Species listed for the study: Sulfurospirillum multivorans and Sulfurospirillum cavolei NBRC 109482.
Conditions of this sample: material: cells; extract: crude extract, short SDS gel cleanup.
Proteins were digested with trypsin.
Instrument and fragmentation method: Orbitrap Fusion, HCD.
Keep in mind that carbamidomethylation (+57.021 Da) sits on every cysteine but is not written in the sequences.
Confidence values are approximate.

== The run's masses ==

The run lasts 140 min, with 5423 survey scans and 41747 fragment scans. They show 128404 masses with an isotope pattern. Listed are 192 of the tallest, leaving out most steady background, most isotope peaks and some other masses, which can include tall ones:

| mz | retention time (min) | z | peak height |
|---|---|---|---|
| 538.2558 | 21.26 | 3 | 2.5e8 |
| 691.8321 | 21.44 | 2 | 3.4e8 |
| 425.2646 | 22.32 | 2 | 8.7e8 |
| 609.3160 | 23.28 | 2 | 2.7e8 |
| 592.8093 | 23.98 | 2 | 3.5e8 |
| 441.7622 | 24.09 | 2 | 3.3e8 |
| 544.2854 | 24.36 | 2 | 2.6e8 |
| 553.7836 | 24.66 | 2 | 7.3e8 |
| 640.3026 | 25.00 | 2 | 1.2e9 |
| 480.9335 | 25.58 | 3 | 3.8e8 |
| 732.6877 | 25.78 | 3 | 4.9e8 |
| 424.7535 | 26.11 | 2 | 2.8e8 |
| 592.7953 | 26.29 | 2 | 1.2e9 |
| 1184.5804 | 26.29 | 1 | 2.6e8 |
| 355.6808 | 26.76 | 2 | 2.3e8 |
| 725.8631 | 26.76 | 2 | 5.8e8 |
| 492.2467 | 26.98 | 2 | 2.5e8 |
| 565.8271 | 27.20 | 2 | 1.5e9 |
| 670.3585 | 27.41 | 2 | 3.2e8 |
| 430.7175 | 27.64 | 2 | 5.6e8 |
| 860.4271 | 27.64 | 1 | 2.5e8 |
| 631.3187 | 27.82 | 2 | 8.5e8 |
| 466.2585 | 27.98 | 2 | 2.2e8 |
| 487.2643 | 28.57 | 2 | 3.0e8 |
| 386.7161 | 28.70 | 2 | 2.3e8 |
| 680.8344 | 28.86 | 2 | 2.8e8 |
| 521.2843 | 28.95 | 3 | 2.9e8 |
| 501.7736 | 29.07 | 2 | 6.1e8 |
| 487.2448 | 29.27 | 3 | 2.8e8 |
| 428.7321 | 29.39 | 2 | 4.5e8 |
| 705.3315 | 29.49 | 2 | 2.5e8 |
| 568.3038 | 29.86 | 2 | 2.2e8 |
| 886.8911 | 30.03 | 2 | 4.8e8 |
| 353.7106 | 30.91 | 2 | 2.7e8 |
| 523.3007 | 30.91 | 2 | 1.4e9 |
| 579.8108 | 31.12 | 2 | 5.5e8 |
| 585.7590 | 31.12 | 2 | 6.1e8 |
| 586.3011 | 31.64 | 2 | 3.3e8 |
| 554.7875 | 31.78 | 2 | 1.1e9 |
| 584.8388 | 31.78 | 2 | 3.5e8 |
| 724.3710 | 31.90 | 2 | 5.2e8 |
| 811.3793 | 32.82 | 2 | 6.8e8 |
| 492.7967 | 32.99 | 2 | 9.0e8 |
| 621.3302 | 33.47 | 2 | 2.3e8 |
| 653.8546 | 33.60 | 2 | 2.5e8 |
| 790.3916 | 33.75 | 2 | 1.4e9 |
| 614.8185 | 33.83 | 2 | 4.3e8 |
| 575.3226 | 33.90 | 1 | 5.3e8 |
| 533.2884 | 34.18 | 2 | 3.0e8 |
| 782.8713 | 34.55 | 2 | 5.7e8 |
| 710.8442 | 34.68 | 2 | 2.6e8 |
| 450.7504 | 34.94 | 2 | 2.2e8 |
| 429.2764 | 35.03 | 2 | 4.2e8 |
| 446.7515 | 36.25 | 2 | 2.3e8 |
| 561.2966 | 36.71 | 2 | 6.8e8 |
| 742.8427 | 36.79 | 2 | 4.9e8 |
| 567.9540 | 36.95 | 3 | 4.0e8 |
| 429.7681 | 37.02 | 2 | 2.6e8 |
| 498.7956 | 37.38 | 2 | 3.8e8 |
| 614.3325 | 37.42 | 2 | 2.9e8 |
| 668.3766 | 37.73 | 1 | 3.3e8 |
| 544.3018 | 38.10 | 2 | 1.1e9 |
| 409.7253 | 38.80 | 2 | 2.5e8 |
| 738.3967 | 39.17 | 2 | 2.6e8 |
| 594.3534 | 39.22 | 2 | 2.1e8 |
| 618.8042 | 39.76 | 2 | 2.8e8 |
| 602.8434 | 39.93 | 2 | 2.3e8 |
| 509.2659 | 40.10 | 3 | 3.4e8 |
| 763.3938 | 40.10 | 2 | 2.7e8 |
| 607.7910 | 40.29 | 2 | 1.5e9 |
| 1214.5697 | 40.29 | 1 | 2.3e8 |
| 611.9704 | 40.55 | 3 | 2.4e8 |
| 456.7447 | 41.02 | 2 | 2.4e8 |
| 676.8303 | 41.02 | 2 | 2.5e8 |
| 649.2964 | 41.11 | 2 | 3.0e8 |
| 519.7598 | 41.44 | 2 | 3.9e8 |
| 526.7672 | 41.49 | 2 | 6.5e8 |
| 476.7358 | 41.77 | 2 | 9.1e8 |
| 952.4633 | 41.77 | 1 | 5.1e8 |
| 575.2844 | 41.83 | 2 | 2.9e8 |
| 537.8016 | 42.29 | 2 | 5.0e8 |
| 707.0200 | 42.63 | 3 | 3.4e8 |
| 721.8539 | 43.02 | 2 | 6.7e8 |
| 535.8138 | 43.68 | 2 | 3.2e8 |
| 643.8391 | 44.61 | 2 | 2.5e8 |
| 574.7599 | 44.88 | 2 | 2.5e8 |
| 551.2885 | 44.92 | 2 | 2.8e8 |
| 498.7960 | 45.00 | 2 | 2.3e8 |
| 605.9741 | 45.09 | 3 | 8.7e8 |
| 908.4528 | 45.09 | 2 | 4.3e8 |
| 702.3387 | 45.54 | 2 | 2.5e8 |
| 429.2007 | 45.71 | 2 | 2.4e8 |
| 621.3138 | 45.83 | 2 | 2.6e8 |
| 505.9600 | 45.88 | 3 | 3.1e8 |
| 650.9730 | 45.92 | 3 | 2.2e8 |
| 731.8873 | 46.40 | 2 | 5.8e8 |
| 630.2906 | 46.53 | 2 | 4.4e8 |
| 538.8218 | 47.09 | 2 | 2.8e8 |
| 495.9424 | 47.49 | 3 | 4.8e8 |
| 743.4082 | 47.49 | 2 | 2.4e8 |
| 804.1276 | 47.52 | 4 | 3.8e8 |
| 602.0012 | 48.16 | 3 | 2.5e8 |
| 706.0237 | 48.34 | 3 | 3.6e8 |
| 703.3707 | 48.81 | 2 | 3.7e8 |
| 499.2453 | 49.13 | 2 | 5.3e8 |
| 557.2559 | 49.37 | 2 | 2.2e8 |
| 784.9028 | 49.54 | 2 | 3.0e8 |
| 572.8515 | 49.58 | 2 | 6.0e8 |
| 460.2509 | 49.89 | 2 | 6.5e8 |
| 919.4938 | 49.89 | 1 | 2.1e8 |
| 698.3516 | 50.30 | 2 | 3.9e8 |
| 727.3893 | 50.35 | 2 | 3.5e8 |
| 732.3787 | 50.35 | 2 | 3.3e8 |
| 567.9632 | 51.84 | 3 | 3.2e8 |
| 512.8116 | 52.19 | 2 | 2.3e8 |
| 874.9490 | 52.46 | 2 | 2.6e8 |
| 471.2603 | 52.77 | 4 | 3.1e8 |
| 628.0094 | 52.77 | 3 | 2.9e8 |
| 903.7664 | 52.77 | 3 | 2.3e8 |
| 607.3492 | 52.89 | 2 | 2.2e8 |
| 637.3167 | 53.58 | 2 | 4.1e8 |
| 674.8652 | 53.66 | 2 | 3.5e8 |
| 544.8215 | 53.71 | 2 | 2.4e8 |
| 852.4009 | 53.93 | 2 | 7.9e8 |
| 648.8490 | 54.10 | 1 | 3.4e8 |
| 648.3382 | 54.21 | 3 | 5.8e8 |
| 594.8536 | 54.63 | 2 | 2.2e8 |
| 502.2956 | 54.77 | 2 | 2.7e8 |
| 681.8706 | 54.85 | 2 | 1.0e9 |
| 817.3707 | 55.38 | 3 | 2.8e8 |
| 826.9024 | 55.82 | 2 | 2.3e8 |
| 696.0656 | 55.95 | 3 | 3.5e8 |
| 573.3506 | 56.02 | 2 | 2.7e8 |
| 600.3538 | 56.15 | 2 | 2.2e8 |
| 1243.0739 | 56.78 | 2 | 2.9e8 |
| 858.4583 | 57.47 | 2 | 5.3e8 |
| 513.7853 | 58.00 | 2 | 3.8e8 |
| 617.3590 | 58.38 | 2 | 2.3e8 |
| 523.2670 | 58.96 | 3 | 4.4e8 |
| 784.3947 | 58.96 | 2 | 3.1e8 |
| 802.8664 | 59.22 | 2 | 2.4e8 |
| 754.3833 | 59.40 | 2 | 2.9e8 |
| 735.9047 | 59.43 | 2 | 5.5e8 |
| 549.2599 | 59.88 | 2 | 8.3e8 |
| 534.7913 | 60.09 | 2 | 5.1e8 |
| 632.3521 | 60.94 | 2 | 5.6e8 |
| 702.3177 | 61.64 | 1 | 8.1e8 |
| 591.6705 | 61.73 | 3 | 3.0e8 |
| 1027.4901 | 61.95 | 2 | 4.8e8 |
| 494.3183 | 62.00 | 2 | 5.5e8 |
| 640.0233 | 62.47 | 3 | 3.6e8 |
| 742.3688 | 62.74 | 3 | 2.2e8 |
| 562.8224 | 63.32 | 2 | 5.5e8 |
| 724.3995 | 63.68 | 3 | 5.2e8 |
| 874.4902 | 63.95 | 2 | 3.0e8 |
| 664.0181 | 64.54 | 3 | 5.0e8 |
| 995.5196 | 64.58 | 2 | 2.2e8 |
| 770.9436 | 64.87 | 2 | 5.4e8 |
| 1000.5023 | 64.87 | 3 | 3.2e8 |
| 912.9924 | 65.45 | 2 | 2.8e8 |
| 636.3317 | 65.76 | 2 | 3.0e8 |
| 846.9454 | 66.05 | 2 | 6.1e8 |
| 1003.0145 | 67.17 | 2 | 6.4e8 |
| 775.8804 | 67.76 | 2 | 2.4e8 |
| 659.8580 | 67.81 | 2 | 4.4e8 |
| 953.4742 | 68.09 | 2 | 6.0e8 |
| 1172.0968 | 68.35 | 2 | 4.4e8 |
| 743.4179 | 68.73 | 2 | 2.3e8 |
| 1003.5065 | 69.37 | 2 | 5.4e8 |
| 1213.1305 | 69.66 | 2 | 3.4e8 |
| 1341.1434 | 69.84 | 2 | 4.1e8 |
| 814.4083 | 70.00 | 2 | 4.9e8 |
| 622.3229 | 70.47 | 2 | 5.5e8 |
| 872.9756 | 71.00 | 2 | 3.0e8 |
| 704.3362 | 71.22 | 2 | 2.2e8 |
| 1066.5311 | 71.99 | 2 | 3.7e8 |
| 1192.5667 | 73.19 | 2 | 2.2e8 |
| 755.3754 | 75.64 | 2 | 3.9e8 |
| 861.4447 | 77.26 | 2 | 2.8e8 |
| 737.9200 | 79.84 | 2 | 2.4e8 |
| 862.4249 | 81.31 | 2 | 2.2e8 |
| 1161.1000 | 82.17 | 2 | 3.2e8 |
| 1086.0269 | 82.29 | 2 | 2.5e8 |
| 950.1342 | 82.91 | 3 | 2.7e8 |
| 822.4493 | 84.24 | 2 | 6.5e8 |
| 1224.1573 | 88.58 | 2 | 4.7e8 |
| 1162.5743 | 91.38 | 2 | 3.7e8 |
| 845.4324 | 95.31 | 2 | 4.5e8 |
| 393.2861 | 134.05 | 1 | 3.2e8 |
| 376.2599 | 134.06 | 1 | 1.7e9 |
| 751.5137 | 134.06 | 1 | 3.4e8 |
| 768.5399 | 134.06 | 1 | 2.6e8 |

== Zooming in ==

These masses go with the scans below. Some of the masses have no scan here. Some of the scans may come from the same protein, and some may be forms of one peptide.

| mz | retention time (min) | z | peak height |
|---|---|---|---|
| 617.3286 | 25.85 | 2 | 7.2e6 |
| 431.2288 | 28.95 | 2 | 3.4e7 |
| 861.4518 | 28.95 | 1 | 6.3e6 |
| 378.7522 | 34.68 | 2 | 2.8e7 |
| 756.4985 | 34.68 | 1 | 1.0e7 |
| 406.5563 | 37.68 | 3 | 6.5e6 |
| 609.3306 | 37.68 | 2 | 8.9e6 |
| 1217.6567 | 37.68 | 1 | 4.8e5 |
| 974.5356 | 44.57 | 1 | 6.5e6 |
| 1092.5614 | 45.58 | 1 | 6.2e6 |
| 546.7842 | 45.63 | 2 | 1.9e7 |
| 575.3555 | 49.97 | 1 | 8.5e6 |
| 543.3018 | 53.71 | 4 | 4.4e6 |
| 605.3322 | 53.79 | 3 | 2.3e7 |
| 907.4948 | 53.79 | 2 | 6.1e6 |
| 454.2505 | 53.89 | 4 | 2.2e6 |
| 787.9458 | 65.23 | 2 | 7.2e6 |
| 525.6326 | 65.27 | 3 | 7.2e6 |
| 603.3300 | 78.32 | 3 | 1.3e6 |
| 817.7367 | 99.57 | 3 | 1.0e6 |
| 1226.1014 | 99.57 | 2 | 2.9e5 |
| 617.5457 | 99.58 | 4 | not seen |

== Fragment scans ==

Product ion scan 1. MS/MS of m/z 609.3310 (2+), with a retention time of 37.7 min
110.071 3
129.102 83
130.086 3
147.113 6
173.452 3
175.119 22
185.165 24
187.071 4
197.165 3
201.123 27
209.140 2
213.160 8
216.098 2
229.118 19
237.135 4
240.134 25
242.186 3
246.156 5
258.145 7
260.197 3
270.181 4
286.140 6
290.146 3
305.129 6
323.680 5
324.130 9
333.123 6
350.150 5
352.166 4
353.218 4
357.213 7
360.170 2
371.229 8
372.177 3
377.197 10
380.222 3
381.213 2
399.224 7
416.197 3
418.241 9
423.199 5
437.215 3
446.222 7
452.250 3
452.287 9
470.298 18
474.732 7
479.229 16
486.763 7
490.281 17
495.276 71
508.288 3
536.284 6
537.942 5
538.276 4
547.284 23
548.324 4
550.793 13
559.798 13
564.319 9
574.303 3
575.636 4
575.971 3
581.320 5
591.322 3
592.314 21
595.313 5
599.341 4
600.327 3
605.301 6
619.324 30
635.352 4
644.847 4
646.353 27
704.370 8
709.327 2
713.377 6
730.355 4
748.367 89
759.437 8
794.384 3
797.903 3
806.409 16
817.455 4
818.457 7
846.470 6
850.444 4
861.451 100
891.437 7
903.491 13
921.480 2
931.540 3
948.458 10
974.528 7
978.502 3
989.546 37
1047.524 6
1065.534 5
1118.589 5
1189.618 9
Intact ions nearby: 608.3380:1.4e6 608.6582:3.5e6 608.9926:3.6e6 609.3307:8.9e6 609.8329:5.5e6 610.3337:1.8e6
Peptide: VEKLEEIMAR
Confidence in the match: 0.99
Fragment ions: y7 = 861.45; y6 = 748.37; y8^2 = 495.28; y8 = 989.55; y5 = 619.32; a2 = 201.12; int(EK-H2O) = 240.13; y1 = 175.12; b2 = 229.12; b4 = 470.30; y4 = 490.28; y9^2 = 559.80; y9-H2O^2 = 550.79; y3 = 377.20; b4-H2O = 452.29; int(EKL) = 371.23; b3 = 357.21; int(EK) = 258.15; b8^2 = 486.76; y9 = 1118.59; y2 = 246.16; int(EKL-H2O) = 353.22; b5 = 599.34; y6-H2O = 730.36; int(KL) = 242.19; precursor-H2O^2 = 600.33; int(LEE) = 372.18; y3-NH3 = 360.17
Apparently also in the isolation window: VGIGPGSICTTR (2+, m/z 609.32): b3 = 270.18; y7 = 794.38; y8 = 891.44; y9 = 948.46

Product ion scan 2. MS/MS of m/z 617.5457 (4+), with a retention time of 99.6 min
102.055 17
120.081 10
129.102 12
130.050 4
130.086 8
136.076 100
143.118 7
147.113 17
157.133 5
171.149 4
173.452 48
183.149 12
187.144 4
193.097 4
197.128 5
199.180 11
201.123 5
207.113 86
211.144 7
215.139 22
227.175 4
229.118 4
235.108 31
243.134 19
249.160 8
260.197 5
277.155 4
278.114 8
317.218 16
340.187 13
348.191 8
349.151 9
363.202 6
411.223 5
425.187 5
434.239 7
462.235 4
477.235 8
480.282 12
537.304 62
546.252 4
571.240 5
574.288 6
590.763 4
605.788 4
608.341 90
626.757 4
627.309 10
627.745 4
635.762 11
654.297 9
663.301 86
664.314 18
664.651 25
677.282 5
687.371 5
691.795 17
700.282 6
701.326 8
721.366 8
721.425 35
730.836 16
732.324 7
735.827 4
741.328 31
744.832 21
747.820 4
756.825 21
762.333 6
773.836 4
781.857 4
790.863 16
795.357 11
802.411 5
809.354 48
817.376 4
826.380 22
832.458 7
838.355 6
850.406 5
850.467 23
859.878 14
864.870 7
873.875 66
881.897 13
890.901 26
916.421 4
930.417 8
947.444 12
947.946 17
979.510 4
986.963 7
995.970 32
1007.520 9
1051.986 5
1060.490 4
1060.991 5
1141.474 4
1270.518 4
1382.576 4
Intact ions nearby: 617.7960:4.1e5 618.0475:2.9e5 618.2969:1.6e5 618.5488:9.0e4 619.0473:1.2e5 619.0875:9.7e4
Peptide: AYIEPLEAVVSDYEELAGYGIK + a calcium ion in place of two protons (+37.947 Da) (site open)
Confidence in the match: 0.90
Fragment ions: immonium Y = 136.08; y6 = 608.34; a2 = 207.11; y5 = 537.30; y7 = 721.43; y18^2 = 995.97; b2 = 235.11; y13^2 = 741.33; y16^2 = 890.90; y8 = 850.47; y15^2 = 826.38; int(IE-CO) = 215.14; int(IE) = 243.13; y17^2+i = 947.95; y1 = 147.11; immonium E = 102.06; y12^2 = 691.80; y14^2 = 790.86; y3 = 317.22; int(IEP) = 340.19; y16-H2O^2 = 881.90; int(PL-CO) = 183.15; y4 = 480.28; y17^2 = 947.44; y1-H2O = 129.10; int(AGYG) = 349.15; int(YI-CO) = 249.16; b4 = 477.24; int(GYG) = 278.11; y1-NH3 = 130.09; b3 = 348.19; y18-H2O^2 = 986.96; int(PL) = 211.14; y8-H2O = 832.46; y13-H2O^2 = 732.32; b5 = 574.29; y19^2+i = 1060.99; y2 = 260.20; y19-NH3^2 = 1051.99; b6 = 687.37; int(PLEA) = 411.22; y12 = 1382.58; y14-H2O^2 = 781.86; int(YI) = 277.16; y9 = 979.51; y15-H2O^2 = 817.38; y19^2 = 1060.49

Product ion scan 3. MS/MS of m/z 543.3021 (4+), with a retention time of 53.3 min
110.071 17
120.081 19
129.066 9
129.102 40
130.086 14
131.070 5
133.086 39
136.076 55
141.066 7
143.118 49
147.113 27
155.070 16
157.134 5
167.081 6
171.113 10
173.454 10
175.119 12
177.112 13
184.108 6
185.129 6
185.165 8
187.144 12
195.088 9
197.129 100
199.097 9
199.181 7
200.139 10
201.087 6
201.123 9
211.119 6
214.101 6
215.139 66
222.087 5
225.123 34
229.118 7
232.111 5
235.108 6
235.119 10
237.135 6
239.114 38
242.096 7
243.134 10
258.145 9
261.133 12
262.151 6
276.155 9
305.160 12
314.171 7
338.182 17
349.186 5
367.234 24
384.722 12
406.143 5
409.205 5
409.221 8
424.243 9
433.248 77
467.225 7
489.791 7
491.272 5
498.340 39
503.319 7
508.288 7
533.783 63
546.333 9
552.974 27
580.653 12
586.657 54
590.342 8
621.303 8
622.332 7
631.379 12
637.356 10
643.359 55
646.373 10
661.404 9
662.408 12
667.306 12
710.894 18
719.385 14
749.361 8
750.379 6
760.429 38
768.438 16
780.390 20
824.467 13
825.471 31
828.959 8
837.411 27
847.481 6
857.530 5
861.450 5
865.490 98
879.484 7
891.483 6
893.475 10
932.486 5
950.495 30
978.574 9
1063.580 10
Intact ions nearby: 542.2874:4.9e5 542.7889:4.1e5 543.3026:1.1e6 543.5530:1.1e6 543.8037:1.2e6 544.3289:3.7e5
Peptide: ELGITHVEAELLPHQKVEK
Confidence in the match: 0.99
Fragment ions: y7 = 865.49; y7^2 = 433.25; a2 = 215.14; y17^3 = 643.36; y15^3 = 586.66; int(LG-CO) = 143.12; y1-H2O = 129.10; int(TH) = 239.11; y13^2 = 760.43; b2-H2O = 225.12; b9 = 950.50; y1 = 147.11; y14^3 = 552.97; y12^2 = 710.89; int(THV) = 338.18; immonium H = 110.07; y6 = 768.44; int(PHQKVE) = 719.39; y1-NH3 = 130.09; y6^2 = 384.72; y5 = 631.38; b2 = 243.13; int(LG) = 171.11; y11^2 = 646.37; int(PH) = 235.12; y9^2 = 546.33; y8 = 978.57; int(VE-CO) = 201.12; y2 = 276.16; y7-H2O^2 = 424.24; y2-H2O = 258.15; int(GITH) = 409.22; y14^2 = 828.96; int(PHQKV) = 590.34; int(THVE) = 467.23; int(AEL) = 314.17; y8^2 = 489.79; y15^2 = 879.48; y4 = 503.32; int(VE) = 229.12; int(TH-CO) = 211.12; y7-H2O = 847.48; int(EA) = 201.09; int(HV) = 237.14; int(PHQK) = 491.27; b8-H2O = 861.45; b9-H2O = 932.49

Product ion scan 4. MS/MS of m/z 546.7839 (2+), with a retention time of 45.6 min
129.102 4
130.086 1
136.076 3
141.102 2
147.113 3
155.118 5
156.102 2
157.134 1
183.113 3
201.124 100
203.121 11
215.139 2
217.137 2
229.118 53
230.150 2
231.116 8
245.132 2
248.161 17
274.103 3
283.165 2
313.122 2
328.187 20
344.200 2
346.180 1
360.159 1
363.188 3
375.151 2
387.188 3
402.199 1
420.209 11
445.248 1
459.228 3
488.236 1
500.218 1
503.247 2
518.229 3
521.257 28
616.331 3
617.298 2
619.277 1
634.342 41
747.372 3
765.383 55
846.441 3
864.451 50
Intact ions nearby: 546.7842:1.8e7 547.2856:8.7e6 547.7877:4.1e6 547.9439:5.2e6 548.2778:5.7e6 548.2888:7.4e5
Peptide: DIVMLTGDTK
Confidence in the match: 0.99
Fragment ions: a2 = 201.12; y7 = 765.38; b2 = 229.12; y8 = 864.45; y6 = 634.34; y5 = 521.26; b3 = 328.19; y2 = 248.16; y4 = 420.21; int(VM-CO) = 203.12; int(VM) = 231.12; y1-H2O = 129.10; y1 = 147.11; y7-H2O = 747.37; y3 = 363.19; b4 = 459.23; y8-H2O = 846.44; y6-H2O = 616.33; int(LTGD) = 387.19; int(TGD) = 274.10; y5-H2O = 503.25; int(TGDT) = 375.15; int(ML-CO) = 217.14; y2-H2O = 230.15; int(ML) = 245.13; int(IVM) = 344.20; int(LT) = 215.14; int(VMLT) = 445.25; y1-NH3 = 130.09; y4-H2O = 402.20; int(MLT) = 346.18

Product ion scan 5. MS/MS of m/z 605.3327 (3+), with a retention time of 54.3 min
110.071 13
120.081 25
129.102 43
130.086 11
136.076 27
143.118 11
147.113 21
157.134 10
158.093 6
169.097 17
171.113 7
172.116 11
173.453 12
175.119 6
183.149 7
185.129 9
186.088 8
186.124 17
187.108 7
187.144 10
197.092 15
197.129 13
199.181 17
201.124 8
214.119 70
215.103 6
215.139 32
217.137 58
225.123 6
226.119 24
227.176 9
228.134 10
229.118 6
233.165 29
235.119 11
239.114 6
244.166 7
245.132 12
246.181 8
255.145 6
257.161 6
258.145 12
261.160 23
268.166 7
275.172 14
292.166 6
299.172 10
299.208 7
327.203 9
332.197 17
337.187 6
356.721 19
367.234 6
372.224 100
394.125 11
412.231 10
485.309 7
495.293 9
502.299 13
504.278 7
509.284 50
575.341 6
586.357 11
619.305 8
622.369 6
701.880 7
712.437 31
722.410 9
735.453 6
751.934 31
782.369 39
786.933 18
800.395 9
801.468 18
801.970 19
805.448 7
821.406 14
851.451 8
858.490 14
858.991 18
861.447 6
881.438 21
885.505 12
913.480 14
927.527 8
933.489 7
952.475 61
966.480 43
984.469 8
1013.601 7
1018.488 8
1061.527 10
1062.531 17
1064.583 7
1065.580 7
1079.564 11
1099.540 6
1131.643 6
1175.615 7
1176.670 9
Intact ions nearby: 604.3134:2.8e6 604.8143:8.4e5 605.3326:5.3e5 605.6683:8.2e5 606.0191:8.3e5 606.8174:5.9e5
Relative to scan 3, this peptide measures about 356.20 Da lighter. Recurring here: scan 3's y1. Moved by the same mass, divided by the ion's charge: that scan's y5 to 275.17 (y2 here), y6 to 412.23 (y3 here), y7 to 509.28 (y4 here), y7^2 to 255.15 (y4^2 here), y8 to 622.37 (y5 here).
Peptide: ELGITHVEAELLPHQK
Confidence in the match: 0.90
Fragment ions: y4 = 509.28; y1-H2O = 129.10; a2 = 215.14; y1 = 147.11; y2 = 275.17; immonium H = 110.07; y2-NH3 = 258.15; y1-NH3 = 130.09; b10-H2O = 1061.53; y3 = 412.23; y9+i = 1065.58; b13^2 = 701.88; y9 = 1064.58; y2-H2O = 257.16; b8-H2O = 861.45; b2-H2O = 225.12; y4^2 = 255.15; y6 = 735.45; y5 = 622.37
Apparently also in the isolation window: VNVGGLVYKDAITIPQK (3+, m/z 605.69): b2 = 214.12; y3 = 372.22; y4 = 485.31; y5 = 586.36; y8 = 885.51; y9 = 1013.60; y10 = 1176.67

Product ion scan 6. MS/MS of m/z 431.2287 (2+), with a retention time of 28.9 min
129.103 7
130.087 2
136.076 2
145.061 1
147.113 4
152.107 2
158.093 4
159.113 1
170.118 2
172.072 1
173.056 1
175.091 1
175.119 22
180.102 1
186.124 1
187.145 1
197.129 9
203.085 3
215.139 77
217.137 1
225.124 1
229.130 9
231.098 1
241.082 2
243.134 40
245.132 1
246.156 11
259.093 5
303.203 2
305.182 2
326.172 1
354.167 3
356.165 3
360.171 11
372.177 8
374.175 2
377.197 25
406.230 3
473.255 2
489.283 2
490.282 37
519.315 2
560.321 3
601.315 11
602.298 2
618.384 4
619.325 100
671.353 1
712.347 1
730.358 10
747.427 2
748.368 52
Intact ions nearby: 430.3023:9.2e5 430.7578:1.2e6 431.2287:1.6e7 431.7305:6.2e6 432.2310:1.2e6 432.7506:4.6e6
Relative to scan 1, the neutral mass is about 356.20 Da lighter. Shared peaks include scan 1's y1, y2, y3, y4, y5 and y6. Moved by the same mass: scan 1's b5 to 243.13 (b2 here).
Peptide: LEEIMAR
Confidence in the match: 0.99
Fragment ions: y5 = 619.33; a2 = 215.14; y6 = 748.37; b2 = 243.13; y4 = 490.28; y3 = 377.20; y1 = 175.12; y2 = 246.16; y5-H2O = 601.32; y3-NH3 = 360.17; y6-H2O = 730.36; y2-NH3 = 229.13; b3 = 372.18; int(EE) = 259.09; y1-NH3 = 158.09; int(EIM-H2O) = 356.17; b3-H2O = 354.17; int(MA) = 203.09; int(EIM) = 374.18; int(EE-H2O) = 241.08; y4-NH3 = 473.26; y5-NH3 = 602.30; int(IM) = 245.13; b2-H2O = 225.12; int(EE-CO) = 231.10; int(IM-CO) = 217.14; int(MA-CO) = 175.09
Apparently also in the isolation window: LEVLTGTK (2+, m/z 430.76): y1 = 147.11; y3 = 305.18; y4 = 406.23; y5 = 519.32; y6 = 618.38; y7 = 747.43

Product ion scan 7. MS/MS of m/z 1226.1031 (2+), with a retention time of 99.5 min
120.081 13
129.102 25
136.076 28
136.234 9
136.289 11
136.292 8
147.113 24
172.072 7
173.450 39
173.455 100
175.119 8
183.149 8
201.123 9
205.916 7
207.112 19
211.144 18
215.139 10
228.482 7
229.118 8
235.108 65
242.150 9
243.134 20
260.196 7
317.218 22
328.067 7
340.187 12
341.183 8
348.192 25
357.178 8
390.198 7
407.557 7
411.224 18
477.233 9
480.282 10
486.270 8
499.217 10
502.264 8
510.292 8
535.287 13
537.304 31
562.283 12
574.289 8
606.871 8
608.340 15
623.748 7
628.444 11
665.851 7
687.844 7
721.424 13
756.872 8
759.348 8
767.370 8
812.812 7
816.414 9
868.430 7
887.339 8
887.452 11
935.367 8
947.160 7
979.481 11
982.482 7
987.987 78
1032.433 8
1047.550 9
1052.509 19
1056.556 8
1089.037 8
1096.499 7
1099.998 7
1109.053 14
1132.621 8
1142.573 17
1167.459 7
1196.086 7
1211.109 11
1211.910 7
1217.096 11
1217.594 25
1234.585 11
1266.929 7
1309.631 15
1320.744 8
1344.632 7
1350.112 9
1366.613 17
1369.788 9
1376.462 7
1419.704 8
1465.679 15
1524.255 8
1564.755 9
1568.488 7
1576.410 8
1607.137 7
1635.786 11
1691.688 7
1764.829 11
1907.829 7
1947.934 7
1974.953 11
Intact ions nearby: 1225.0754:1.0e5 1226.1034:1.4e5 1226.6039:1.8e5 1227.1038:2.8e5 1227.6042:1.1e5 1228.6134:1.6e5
Compared with scan 2, the neutral mass is about 15.96 Da lighter. Shared peaks include scan 2's b5, y1, y2, y3, y4, y5, y6 and y7. Shifted by that mass, divided by the ion's charge: that scan's y12 to 1366.61, y18^2 to 987.99, y19^2 to 1052.51.
Peptide: AYIEPLEAVVSDYEELAGYGIK, carrying a sodium ion in place of a proton (+21.982 Da) at an undetermined site
Confidence in the match: 0.90
Fragment ions: y18^2 = 987.99; b2 = 235.11; y5 = 537.30; immonium Y = 136.08; precursor-NH3^2 = 1217.59; b3 = 348.19; y1-H2O = 129.10; y1 = 147.11; y3 = 317.22; int(IE) = 243.13; a2 = 207.11; y19^2 = 1052.51; int(PL) = 211.14; int(PLEA) = 411.22; y12 = 1366.61; y10 = 1142.57; b12 = 1309.63; y6 = 608.34; y13 = 1465.68; y20^2 = 1109.05; y7 = 721.42; int(IEP) = 340.19; y18 = 1974.95; b8 = 887.45; y15 = 1635.79; y16 = 1764.83; y18-NH3^2 = 979.48; precursor-H2O^2 = 1217.10; int(IE-CO) = 215.14; y4 = 480.28; y14 = 1564.76; b7 = 816.41; int(LAG) = 242.15; b4 = 477.23; int(PL-CO) = 183.15; int(PLEAV) = 510.29; b5 = 574.29; y2 = 260.20

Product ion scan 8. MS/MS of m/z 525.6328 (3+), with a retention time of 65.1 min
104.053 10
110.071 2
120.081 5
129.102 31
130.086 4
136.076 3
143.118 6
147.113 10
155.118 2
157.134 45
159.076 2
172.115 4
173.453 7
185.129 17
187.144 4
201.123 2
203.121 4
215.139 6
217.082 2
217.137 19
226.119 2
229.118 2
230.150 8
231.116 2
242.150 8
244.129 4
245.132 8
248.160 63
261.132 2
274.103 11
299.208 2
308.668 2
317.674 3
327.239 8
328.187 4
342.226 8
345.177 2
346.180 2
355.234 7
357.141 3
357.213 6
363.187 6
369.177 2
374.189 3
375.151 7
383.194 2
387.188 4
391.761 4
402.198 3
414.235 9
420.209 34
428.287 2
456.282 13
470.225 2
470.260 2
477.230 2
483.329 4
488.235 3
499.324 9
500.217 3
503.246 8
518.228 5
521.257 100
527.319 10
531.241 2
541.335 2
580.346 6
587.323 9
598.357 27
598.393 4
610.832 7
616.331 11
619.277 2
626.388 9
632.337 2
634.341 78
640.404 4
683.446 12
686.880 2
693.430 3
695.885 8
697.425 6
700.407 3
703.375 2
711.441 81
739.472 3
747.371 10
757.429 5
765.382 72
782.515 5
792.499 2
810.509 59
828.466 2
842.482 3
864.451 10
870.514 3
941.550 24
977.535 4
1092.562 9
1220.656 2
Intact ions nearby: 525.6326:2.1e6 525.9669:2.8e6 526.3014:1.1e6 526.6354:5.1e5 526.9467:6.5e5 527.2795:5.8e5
Compared with scan 4, the neutral mass is about 482.32 Da heavier. The peaks in common include that scan's y1, y2, y3, y4, y5, y6, y7 and y8. Shifted by that mass: scan 4's b2 to 711.44 (b7 here), b3 to 810.51 (b8 here), b4 to 941.55 (b9 here).
Peptide: ALGIKDIVMLTGDTK
Confidence in the match: 0.99
Fragment ions: y5 = 521.26; b7 = 711.44; y6 = 634.34; y7 = 765.38; y2 = 248.16; b8 = 810.51; a2 = 157.13; y4 = 420.21; y1-H2O = 129.10; b6 = 598.36; b9 = 941.55; int(ML-CO) = 217.14; b2 = 185.13; int(KDIV) = 456.28; a7 = 683.45; int(TGD) = 274.10; y6-H2O = 616.33; y1 = 147.11; y7-H2O = 747.37; immonium M = 104.05; y8 = 864.45; int(GIKD) = 414.24; y10 = 1092.56; a4 = 327.24; y2-H2O = 230.15; int(ML) = 245.13; y5-H2O = 503.25; b3 = 242.15; y13^2 = 695.89; int(TGDT) = 375.15; y11^2 = 610.83; b4 = 355.23; y3 = 363.19; int(LT) = 215.14; b6-H2O = 580.35; int(IKD) = 357.21; a8 = 782.52; y9 = 977.54; int(LTGD) = 387.19; y1-NH3 = 130.09; int(LT-CO) = 187.14; int(DIV) = 328.19; int(KD) = 244.13; int(VM-CO) = 203.12; b5 = 483.33; y6^2 = 317.67; y4-H2O = 402.20; y7-H2O^2 = 374.19; b7-H2O = 693.43; int(MLT) = 346.18; int(DI-CO) = 201.12; int(DI) = 229.12; b8-H2O = 792.50; y5^2 = 261.13; y7^2 = 383.19; int(TG) = 159.08; y3-H2O = 345.18; y6-H2O^2 = 308.67; int(DT) = 217.08; y13-H2O^2 = 686.88; y11 = 1220.66; int(VM) = 231.12; int(GIK) = 299.21

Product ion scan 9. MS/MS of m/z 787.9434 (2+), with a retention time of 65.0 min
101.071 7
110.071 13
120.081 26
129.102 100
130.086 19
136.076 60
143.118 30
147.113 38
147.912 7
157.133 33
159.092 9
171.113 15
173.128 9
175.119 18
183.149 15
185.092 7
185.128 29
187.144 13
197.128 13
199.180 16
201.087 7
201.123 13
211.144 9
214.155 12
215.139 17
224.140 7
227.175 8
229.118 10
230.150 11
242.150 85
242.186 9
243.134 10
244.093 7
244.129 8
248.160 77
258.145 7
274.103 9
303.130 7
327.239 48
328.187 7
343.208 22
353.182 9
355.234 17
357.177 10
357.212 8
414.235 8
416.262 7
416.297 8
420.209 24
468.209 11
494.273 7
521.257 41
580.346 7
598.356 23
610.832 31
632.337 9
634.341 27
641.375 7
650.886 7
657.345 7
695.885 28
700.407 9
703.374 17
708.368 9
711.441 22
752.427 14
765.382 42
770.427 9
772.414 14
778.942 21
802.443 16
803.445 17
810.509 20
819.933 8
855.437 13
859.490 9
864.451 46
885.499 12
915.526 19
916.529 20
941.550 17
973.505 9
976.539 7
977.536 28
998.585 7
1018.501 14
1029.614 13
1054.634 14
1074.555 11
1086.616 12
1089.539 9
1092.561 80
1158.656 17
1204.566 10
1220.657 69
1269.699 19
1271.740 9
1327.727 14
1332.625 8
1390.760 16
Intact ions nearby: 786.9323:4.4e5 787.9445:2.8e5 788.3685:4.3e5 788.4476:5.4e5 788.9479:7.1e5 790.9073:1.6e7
The same neutral mass as scan 8, in a different charge state and at about the same time. The peaks in common include scan 8's y6, y7, y8, y9, y10, y11, y11^2 and y13^2.
Peptide: ALGIKDIVMLTGDTK
Confidence in the match: 0.99
Fragment ions: y1-H2O = 129.10; b3 = 242.15; y10 = 1092.56; y2 = 248.16; y11 = 1220.66; a4 = 327.24; y8 = 864.45; y7 = 765.38; y5 = 521.26; y1 = 147.11; a2 = 157.13; y11^2 = 610.83; int(LG-CO) = 143.12; b2 = 185.13; y9 = 977.54; y13^2 = 695.89; y6 = 634.34; y4 = 420.21; b6 = 598.36; b7 = 711.44; precursor-H2O^2 = 778.94; b8 = 810.51; y1-NH3 = 130.09; b4 = 355.23; b9 = 941.55; int(LT) = 215.14; y13 = 1390.76; int(LG) = 171.11; y14^2 = 752.43; b13 = 1327.73; b10 = 1054.63; int(DI-CO) = 201.12; int(LT-H2O) = 197.13; int(LT-CO) = 187.14; a3 = 214.16; y10-H2O = 1074.56; y2-H2O = 230.15; int(DI) = 229.12; int(TGD) = 274.10; int(IK) = 242.19; int(KD) = 244.13; int(IKD) = 357.21; int(GIKD) = 414.24; b6-H2O = 580.35; b3-H2O = 224.14; int(DIV) = 328.19
Apparently also in the isolation window: AAYPSSLLMNAIPAR (2+, m/z 787.93): y1 = 175.12; y3 = 343.21; y6 = 641.38; y7 = 772.41; y8 = 885.50; y9 = 998.59; y12 = 1269.70

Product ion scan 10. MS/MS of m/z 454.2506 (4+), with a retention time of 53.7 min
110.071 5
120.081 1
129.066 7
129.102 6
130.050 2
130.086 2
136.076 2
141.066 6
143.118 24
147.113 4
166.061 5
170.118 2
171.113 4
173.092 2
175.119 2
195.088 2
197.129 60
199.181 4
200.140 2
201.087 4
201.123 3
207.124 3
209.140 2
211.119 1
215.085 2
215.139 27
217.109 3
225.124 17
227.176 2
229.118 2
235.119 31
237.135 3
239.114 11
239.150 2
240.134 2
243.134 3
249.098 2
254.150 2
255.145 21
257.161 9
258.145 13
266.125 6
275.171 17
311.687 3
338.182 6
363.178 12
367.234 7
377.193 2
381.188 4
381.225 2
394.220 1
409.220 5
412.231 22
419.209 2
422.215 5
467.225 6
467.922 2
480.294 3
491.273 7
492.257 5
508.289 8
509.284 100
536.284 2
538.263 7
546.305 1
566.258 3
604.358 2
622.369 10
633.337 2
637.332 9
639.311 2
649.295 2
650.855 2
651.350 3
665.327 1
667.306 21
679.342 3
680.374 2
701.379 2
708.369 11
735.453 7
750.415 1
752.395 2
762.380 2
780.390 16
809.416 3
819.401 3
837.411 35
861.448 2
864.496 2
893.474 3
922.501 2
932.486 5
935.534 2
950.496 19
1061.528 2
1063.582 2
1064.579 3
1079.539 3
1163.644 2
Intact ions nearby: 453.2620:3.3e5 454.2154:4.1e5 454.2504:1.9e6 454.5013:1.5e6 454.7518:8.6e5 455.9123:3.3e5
The same neutral mass as scan 5, in a different charge state. Recurring here: scan 5's y1, y2, y3, y4, y4^2, y5, y6 and y9.
Peptide: ELGITHVEAELLPHQK
Confidence in the match: 0.99
Fragment ions: y4 = 509.28; int(PH) = 235.12; a2 = 215.14; int(LG-CO) = 143.12; y3 = 412.23; y4^2 = 255.15; b9 = 950.50; y2 = 275.17; b2-H2O = 225.12; y2-NH3 = 258.15; int(PHQ) = 363.18; int(TH) = 239.11; y5 = 622.37; y2-H2O = 257.16; y6 = 735.45; y4-H2O = 491.27; int(THV) = 338.18; int(HQ) = 266.13; y1-H2O = 129.10; int(THVE) = 467.23; immonium H = 110.07; b9-H2O = 932.49; int(GITH) = 409.22; y4-NH3 = 492.26; int(EA) = 201.09; int(LL-CO) = 199.18; y1 = 147.11; int(LG) = 171.11; b2 = 243.13; int(VE-CO) = 201.12; y9 = 1064.58; y5^2 = 311.69; int(HV) = 237.14; int(PH-CO) = 207.12; b10 = 1079.54; b6 = 651.35; b10-H2O = 1061.53; b8-H2O = 861.45; y1-NH3 = 130.09; y8 = 935.53; int(VE) = 229.12; y7 = 864.50; int(EA-CO) = 173.09; a9 = 922.50; int(LL) = 227.18; y12^3 = 467.92; y11^2 = 650.86; int(HV-CO) = 209.14; y10 = 1163.64; y12^2 = 701.38; b6-H2O = 633.34; b7 = 750.42; y3-H2O = 394.22; int(TH-CO) = 211.12

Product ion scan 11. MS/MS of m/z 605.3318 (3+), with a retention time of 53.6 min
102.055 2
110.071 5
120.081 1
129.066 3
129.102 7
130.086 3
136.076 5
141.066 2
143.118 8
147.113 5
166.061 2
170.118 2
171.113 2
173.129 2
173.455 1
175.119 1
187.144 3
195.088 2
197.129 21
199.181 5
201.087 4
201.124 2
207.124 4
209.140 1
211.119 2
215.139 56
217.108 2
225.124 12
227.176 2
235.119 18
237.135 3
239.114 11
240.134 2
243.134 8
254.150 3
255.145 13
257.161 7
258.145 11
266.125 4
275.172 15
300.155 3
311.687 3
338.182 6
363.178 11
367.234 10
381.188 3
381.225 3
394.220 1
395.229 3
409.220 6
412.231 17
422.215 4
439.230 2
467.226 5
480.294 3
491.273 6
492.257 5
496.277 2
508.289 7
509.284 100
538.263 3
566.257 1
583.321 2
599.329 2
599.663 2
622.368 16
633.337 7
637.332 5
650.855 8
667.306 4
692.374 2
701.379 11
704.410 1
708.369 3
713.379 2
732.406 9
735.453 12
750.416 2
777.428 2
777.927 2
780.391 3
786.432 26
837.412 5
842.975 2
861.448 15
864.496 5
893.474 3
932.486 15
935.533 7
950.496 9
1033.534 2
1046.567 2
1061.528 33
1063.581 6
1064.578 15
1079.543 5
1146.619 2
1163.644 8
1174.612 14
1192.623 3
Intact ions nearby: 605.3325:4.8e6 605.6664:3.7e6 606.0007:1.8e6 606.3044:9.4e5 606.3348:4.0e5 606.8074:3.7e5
Same neutral mass as scan 10, in a different charge state and at about the same time. Recurring here: that scan's y5^2, y6, y7, y8, y9, y10, y11^2 and y12^2.
Peptide: ELGITHVEAELLPHQK
Confidence in the match: 0.99
Fragment ions: y4 = 509.28; a2 = 215.14; b10-H2O = 1061.53; y14^2 = 786.43; int(PH) = 235.12; y3 = 412.23; y5 = 622.37; y9 = 1064.58; b8-H2O = 861.45; b9-H2O = 932.49; y2 = 275.17; b11-H2O = 1174.61; y4^2 = 255.15; y6 = 735.45; b2-H2O = 225.12; int(TH) = 239.11; int(PHQ) = 363.18; y12^2 = 701.38; y2-NH3 = 258.15; b9 = 950.50; b7-H2O = 732.41; y11^2 = 650.86; y10 = 1163.64; b2 = 243.13; int(LG-CO) = 143.12; y1-H2O = 129.10; y8 = 935.53; y2-H2O = 257.16; b6-H2O = 633.34; int(THV) = 338.18; y4-H2O = 491.27; int(GITH) = 409.22; b10 = 1079.54; y7 = 864.50; y1 = 147.11; int(THVE) = 467.23; y4-NH3 = 492.26; int(LL-CO) = 199.18; immonium H = 110.07; int(HQ) = 266.13; int(EA) = 201.09; int(PH-CO) = 207.12; y5^2 = 311.69; b4-H2O = 395.23; b11 = 1192.62; b3 = 300.16; y1-NH3 = 130.09; int(HV) = 237.14; precursor-NH3^3 = 599.66; int(LG) = 171.11; y14-H2O^2+i = 777.93; y10-NH3 = 1146.62; y9-H2O = 1046.57; b7 = 750.42; b5-H2O = 496.28; y14-H2O^2 = 777.43; precursor-H2O^3 = 599.33; y15^2 = 842.98; int(LL) = 227.18; int(TH-CO) = 211.12; y12-H2O^2 = 692.37; a1 = 102.06; int(HV-CO) = 209.14; y3-H2O = 394.22

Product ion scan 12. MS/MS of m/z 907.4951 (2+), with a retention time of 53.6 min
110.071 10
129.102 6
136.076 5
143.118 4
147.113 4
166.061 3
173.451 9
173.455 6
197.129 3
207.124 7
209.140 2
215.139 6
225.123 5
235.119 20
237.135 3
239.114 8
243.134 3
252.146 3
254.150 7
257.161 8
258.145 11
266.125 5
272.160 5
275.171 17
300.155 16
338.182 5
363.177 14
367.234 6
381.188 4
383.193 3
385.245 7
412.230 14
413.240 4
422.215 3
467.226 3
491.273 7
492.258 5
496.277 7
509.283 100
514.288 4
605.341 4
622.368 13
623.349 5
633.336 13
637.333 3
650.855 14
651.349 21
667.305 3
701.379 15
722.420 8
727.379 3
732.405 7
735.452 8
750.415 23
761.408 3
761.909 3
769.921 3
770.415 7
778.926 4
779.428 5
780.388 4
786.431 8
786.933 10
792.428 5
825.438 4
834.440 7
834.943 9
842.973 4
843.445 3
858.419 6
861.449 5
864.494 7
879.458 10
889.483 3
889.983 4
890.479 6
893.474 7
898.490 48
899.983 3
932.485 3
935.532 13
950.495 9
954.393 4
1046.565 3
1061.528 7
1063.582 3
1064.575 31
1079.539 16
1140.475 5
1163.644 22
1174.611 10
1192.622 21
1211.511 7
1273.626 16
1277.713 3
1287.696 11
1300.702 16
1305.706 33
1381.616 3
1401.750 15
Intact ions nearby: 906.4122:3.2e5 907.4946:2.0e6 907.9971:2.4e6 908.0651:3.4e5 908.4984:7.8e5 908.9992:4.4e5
The same neutral mass as scan 5, at another charge. Shared peaks include that scan's y1, y2, y3, y4, y5, y6 and y9.
Peptide: ELGITHVEAELLPHQK
Confidence in the match: 0.99
Fragment ions: y4 = 509.28; precursor-H2O^2 = 898.49; b12 = 1305.71; y9 = 1064.58; b7 = 750.42; y10 = 1163.64; b6 = 651.35; b11 = 1192.62; int(PH) = 235.12; y2 = 275.17; b3 = 300.16; b10 = 1079.54; y11 = 1300.70; y12 = 1401.75; y12^2 = 701.38; int(PHQ) = 363.18; y11^2 = 650.86; y3 = 412.23; b6-H2O = 633.34; y8 = 935.53; y5 = 622.37; y2-NH3 = 258.15; b12-H2O = 1287.70; b11-H2O = 1174.61; b8 = 879.46; immonium H = 110.07; y14^2+i = 786.93; b15^2+i = 834.94; b9 = 950.50; y14^2 = 786.43; y2-H2O = 257.16; y6 = 735.45; int(TH) = 239.11; a7 = 722.42; a4 = 385.25; b5-H2O = 496.28; b14^2 = 770.42; b7-H2O = 732.41; b10-H2O = 1061.53; int(PH-CO) = 207.12; y7 = 864.49; b15^2 = 834.44; y4-H2O = 491.27; a2 = 215.14; y1-H2O = 129.10; a6 = 623.35; b2-H2O = 225.12; y4-NH3 = 492.26; int(HQ) = 266.13; b8-H2O = 861.45; int(THV) = 338.18; a3 = 272.16; y5-NH3 = 605.34; b15-H2O^2 = 825.44; y15^2 = 842.97; b5 = 514.29; b4 = 413.24; y1 = 147.11; b9-H2O = 932.49; b2 = 243.13; int(HV) = 237.14; a12 = 1277.71; y9-H2O = 1046.57; b14-H2O^2+i = 761.91; b14-H2O^2 = 761.41; int(THVE) = 467.23; int(HV-CO) = 209.14

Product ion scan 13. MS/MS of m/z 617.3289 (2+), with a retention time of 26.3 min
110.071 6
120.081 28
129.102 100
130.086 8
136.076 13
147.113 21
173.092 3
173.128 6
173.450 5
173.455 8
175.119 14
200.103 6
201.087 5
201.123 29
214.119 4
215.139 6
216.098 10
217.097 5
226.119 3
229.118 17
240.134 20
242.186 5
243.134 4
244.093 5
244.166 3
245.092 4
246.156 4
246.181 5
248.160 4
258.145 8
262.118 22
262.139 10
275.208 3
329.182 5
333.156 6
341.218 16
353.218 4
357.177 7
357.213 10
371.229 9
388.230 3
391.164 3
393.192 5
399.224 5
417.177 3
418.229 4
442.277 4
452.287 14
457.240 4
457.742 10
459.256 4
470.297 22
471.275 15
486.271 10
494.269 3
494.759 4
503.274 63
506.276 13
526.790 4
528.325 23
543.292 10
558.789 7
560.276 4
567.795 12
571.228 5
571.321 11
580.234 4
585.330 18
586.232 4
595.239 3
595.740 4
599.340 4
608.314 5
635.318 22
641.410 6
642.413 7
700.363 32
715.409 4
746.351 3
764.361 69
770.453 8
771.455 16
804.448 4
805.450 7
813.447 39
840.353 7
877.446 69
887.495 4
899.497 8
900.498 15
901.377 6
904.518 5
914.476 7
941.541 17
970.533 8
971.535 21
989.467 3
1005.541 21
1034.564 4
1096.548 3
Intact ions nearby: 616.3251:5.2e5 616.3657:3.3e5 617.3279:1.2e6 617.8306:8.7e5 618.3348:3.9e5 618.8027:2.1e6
Relative to scan 1, this peptide measures about 16.00 Da heavier. Recurring here: scan 1's b2, b3, b4, b5, y1 and y2. Moved by the same mass, divided by the ion's charge: that scan's b8^2 to 494.76, y3 to 393.19, y4 to 506.28, y5 to 635.32, y6 to 764.36.
Peptide: VEKLEEIM[Oxidation]AR
Confidence in the match: 0.99
Fragment ions: y7 = 877.45; y6 = 764.36; y8^2 = 503.27; y7-CH4SO = 813.45; y6-CH4SO = 700.36; a2 = 201.12; b4 = 470.30; y5 = 635.32; y8 = 1005.54; precursor-CH4SO^2 = 585.33; b2 = 229.12; y8-CH4SO = 941.54; y8-CH4SO^2 = 471.28; y1 = 175.12; b4-H2O = 452.29; y4 = 506.28; y9^2 = 567.80; y5-CH4SO = 571.32; b3 = 357.21; int(EKL) = 371.23; y9-H2O^2 = 558.79; y3 = 393.19; b5 = 599.34; int(EKL-H2O) = 353.22; b8^2 = 494.76; y4-CH4SO = 442.28; y2 = 246.16; y8-H2O^2 = 494.27; y6-H2O = 746.35
Apparently also in the isolation window: FNAEELPQKR (2+, m/z 616.33): b2 = 262.12; b3 = 333.16; y4 = 528.33; y5 = 641.41; y6 = 770.45; y7 = 899.50; y8 = 970.53

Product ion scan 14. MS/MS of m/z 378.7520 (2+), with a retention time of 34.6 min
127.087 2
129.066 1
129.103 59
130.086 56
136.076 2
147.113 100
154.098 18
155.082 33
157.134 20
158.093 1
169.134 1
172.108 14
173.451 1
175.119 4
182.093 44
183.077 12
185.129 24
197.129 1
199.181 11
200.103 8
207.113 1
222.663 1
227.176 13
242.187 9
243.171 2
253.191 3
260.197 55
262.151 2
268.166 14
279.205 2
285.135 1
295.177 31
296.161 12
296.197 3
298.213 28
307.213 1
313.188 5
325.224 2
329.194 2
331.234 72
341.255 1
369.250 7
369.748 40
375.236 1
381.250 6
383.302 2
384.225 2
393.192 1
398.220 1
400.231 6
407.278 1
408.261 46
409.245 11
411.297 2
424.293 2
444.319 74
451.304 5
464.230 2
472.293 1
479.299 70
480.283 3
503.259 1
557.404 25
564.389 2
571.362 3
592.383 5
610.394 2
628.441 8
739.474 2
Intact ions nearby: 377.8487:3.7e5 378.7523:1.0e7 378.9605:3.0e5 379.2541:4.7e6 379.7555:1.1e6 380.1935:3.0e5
Peptide: QAILALK
Confidence in the match: 0.99
Fragment ions: y1 = 147.11; y4 = 444.32; y3 = 331.23; b5-H2O = 479.30; y1-H2O = 129.10; y1-NH3 = 130.09; y2 = 260.20; b4-H2O = 408.26; b2-H2O = 182.09; precursor-H2O^2 = 369.75; b3-H2O = 295.18; int(AIL) = 298.21; y5 = 557.40; int(AI) = 185.13; int(AI-CO) = 157.13; a2 = 172.11; int(IL) = 227.18; b2-NH3 = 183.08; b3-NH3 = 296.16; b4-NH3 = 409.25; int(IL-CO) = 199.18; y2-H2O = 242.19; y6 = 628.44; b2 = 200.10; int(AILA) = 369.25; b6-H2O = 592.38; b3 = 313.19; b5-NH3 = 480.28; y2-NH3 = 243.17; y5^2 = 279.21; int(ILAL) = 411.30; b6 = 610.39; y4^2 = 222.66

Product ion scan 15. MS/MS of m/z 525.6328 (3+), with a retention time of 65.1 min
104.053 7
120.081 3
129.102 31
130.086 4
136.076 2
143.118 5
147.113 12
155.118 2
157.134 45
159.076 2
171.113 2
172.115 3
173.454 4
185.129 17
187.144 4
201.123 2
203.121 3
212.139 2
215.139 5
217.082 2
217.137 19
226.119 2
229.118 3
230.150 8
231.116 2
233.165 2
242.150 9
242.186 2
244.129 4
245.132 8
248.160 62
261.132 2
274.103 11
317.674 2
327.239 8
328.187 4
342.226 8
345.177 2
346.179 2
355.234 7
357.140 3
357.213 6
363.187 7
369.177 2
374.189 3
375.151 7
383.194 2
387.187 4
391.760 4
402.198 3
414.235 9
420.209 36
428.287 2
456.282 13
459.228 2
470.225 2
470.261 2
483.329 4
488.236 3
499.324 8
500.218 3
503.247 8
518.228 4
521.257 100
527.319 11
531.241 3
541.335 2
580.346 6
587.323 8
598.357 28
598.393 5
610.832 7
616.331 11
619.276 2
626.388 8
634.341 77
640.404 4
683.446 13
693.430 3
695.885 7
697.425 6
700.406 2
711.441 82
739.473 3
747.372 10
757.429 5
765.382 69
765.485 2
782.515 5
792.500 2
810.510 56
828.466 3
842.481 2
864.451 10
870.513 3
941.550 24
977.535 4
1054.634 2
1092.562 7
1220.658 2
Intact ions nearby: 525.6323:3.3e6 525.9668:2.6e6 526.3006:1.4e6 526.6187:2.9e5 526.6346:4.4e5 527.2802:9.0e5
The same precursor as scan 8 and at about the same time. Shared peaks include scan 8's y7, y7^2, y8, y9, y10, y11, y11^2 and y13^2.
Peptide: ALGIKDIVMLTGDTK
Confidence in the match: 0.99
Fragment ions: y5 = 521.26; b7 = 711.44; y6 = 634.34; y7 = 765.38; y2 = 248.16; b8 = 810.51; a2 = 157.13; y4 = 420.21; y1-H2O = 129.10; b6 = 598.36; b9 = 941.55; int(ML-CO) = 217.14; b2 = 185.13; int(KDIV) = 456.28; a7 = 683.45; y1 = 147.11; int(TGD) = 274.10; y6-H2O = 616.33; y7-H2O = 747.37; y8 = 864.45; b3 = 242.15; int(GIKD) = 414.24; a4 = 327.24; y2-H2O = 230.15; int(ML) = 245.13; y5-H2O = 503.25; y10 = 1092.56; int(TGDT) = 375.15; y11^2 = 610.83; y3 = 363.19; b4 = 355.23; immonium M = 104.05; y13^2 = 695.89; int(IKD) = 357.21; b6-H2O = 580.35; int(LT) = 215.14; int(LG-CO) = 143.12; a8 = 782.52; int(KD) = 244.13; int(LTGD) = 387.19; b5 = 483.33; y1-NH3 = 130.09; int(DIV) = 328.19; y9 = 977.54; int(LT-CO) = 187.14; b7-H2O = 693.43; int(VM-CO) = 203.12; y4-H2O = 402.20; y7-H2O^2 = 374.19; int(DI) = 229.12; y6^2 = 317.67; int(MLT) = 346.18; int(DT) = 217.08; y3-H2O = 345.18; int(VM) = 231.12; y5^2 = 261.13; int(TG) = 159.08; y7^2 = 383.19; int(DI-CO) = 201.12; b8-H2O = 792.50; int(DIVM) = 459.23; y11 = 1220.66; int(IK) = 242.19; b5-H2O^2 = 233.17; int(LG) = 171.11; b10 = 1054.63

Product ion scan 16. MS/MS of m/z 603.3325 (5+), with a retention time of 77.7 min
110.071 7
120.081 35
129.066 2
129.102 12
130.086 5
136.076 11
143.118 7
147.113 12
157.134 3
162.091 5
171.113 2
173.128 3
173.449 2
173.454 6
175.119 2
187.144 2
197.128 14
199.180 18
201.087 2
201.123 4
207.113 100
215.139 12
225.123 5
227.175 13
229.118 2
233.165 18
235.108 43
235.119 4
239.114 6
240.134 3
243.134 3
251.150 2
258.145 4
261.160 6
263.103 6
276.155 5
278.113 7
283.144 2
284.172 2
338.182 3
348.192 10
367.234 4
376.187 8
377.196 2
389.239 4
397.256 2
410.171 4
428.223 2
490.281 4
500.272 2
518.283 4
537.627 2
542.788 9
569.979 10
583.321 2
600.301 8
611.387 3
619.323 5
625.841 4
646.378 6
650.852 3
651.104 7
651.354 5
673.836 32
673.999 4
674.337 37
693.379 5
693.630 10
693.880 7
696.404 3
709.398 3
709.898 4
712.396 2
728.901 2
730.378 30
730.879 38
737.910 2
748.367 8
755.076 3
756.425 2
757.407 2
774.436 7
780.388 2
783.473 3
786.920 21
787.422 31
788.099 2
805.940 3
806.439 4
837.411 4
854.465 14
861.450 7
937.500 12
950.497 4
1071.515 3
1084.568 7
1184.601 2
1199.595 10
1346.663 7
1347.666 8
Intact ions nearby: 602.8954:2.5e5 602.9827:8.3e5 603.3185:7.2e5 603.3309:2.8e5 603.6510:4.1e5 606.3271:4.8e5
Relative to scan 3, this peptide measures about 842.45 Da heavier. The peaks in common include that scan's b2 and b9. Moved by the same mass, divided by the ion's charge: scan 3's y6^2 to 805.94 (y13^2 here), y7^2 to 854.47 (y14^2 here).
Peptide: ELGITHVEAELLPHQKVEKLEEIMAR
Confidence in the match: 0.90
Fragment ions: y14^2 = 854.47; a2 = 215.14; y14^3 = 569.98; y6 = 748.37; y7 = 861.45; immonium H = 110.07; y5 = 619.32; b2-H2O = 225.12; b9 = 950.50; y4 = 490.28; y13^2+i = 806.44; b2 = 243.13; y13^2 = 805.94; y19^3 = 755.08; y1 = 175.12; y12-NH3^2 = 728.90; y3 = 377.20; y20^3 = 788.10; y13^3 = 537.63
Apparently also in the isolation window: SFILFDFYQKELEK (3+, m/z 602.98): y1 = 147.11; b2 = 235.11; y2 = 276.16; b3 = 348.19; y3 = 389.24; y4 = 518.28; y5 = 646.38; y6 = 774.44; y7 = 937.50; y8 = 1084.57; y9 = 1199.60; y10 = 1346.66

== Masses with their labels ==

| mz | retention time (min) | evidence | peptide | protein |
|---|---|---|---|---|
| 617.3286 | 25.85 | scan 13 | VEKLEEIM[Oxidation]AR | P-type Zn(2+) transporter (A0AA86E1Y7) |
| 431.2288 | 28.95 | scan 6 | LEEIMAR | P-type Zn(2+) transporter (A0AA86E1Y7) |
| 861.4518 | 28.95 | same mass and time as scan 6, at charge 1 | LEEIMAR | P-type Zn(2+) transporter (A0AA86E1Y7) |
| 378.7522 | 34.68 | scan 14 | QAILALK | P-type Zn(2+) transporter (A0AA86E1Y7) |
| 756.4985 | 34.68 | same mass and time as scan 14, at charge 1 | QAILALK | P-type Zn(2+) transporter (A0AA86E1Y7) |
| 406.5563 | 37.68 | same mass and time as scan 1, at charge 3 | VEKLEEIMAR | P-type Zn(2+) transporter (A0AA86E1Y7) |
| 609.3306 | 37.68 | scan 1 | VEKLEEIMAR | P-type Zn(2+) transporter (A0AA86E1Y7) |
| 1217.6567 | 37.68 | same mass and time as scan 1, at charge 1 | VEKLEEIMAR | P-type Zn(2+) transporter (A0AA86E1Y7) |
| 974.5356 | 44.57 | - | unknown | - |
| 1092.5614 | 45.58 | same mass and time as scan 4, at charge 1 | DIVMLTGDTK | P-type Zn(2+) transporter (A0AA86E1Y7) |
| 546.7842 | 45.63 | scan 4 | DIVMLTGDTK | P-type Zn(2+) transporter (A0AA86E1Y7) |
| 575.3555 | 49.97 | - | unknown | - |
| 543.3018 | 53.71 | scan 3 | ELGITHVEAELLPHQKVEK | P-type Zn(2+) transporter (A0AA86E1Y7) |
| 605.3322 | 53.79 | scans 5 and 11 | ELGITHVEAELLPHQK | P-type Zn(2+) transporter (A0AA86E1Y7) |
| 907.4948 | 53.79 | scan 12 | ELGITHVEAELLPHQK | P-type Zn(2+) transporter (A0AA86E1Y7) |
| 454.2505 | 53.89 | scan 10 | ELGITHVEAELLPHQK | P-type Zn(2+) transporter (A0AA86E1Y7) |
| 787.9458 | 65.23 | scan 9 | ALGIKDIVMLTGDTK | P-type Zn(2+) transporter (A0AA86E1Y7) |
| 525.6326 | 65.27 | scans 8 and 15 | ALGIKDIVMLTGDTK | P-type Zn(2+) transporter (A0AA86E1Y7) |
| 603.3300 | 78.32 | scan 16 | ELGITHVEAELLPHQKVEKLEEIMAR | P-type Zn(2+) transporter (A0AA86E1Y7) |
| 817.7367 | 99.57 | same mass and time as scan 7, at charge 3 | AYIEPLEAVVSDYEELAGYGIK and a sodium ion in place of a proton (+21.982 Da), position not fixed by the fragments | P-type Zn(2+) transporter (A0AA86E1Y7) |
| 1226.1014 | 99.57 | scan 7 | AYIEPLEAVVSDYEELAGYGIK with a sodium ion in place of a proton (+21.982 Da); the site is not settled | P-type Zn(2+) transporter (A0AA86E1Y7) |
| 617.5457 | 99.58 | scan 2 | AYIEPLEAVVSDYEELAGYGIK with a calcium ion in place of two protons (+37.947 Da); the site is not settled | P-type Zn(2+) transporter (A0AA86E1Y7) |

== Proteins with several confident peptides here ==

- Scans 1, 2, 3, 4, 5, 6, 7, 8, 9, 10, 11, 12, 13, 14, 15 and 16: 9 peptides of P-type Zn(2+) transporter (SMUL_1016, A0AA86E1Y7). These scans cover residues 413-434, 491-512 and 521-546 of its 663 residues.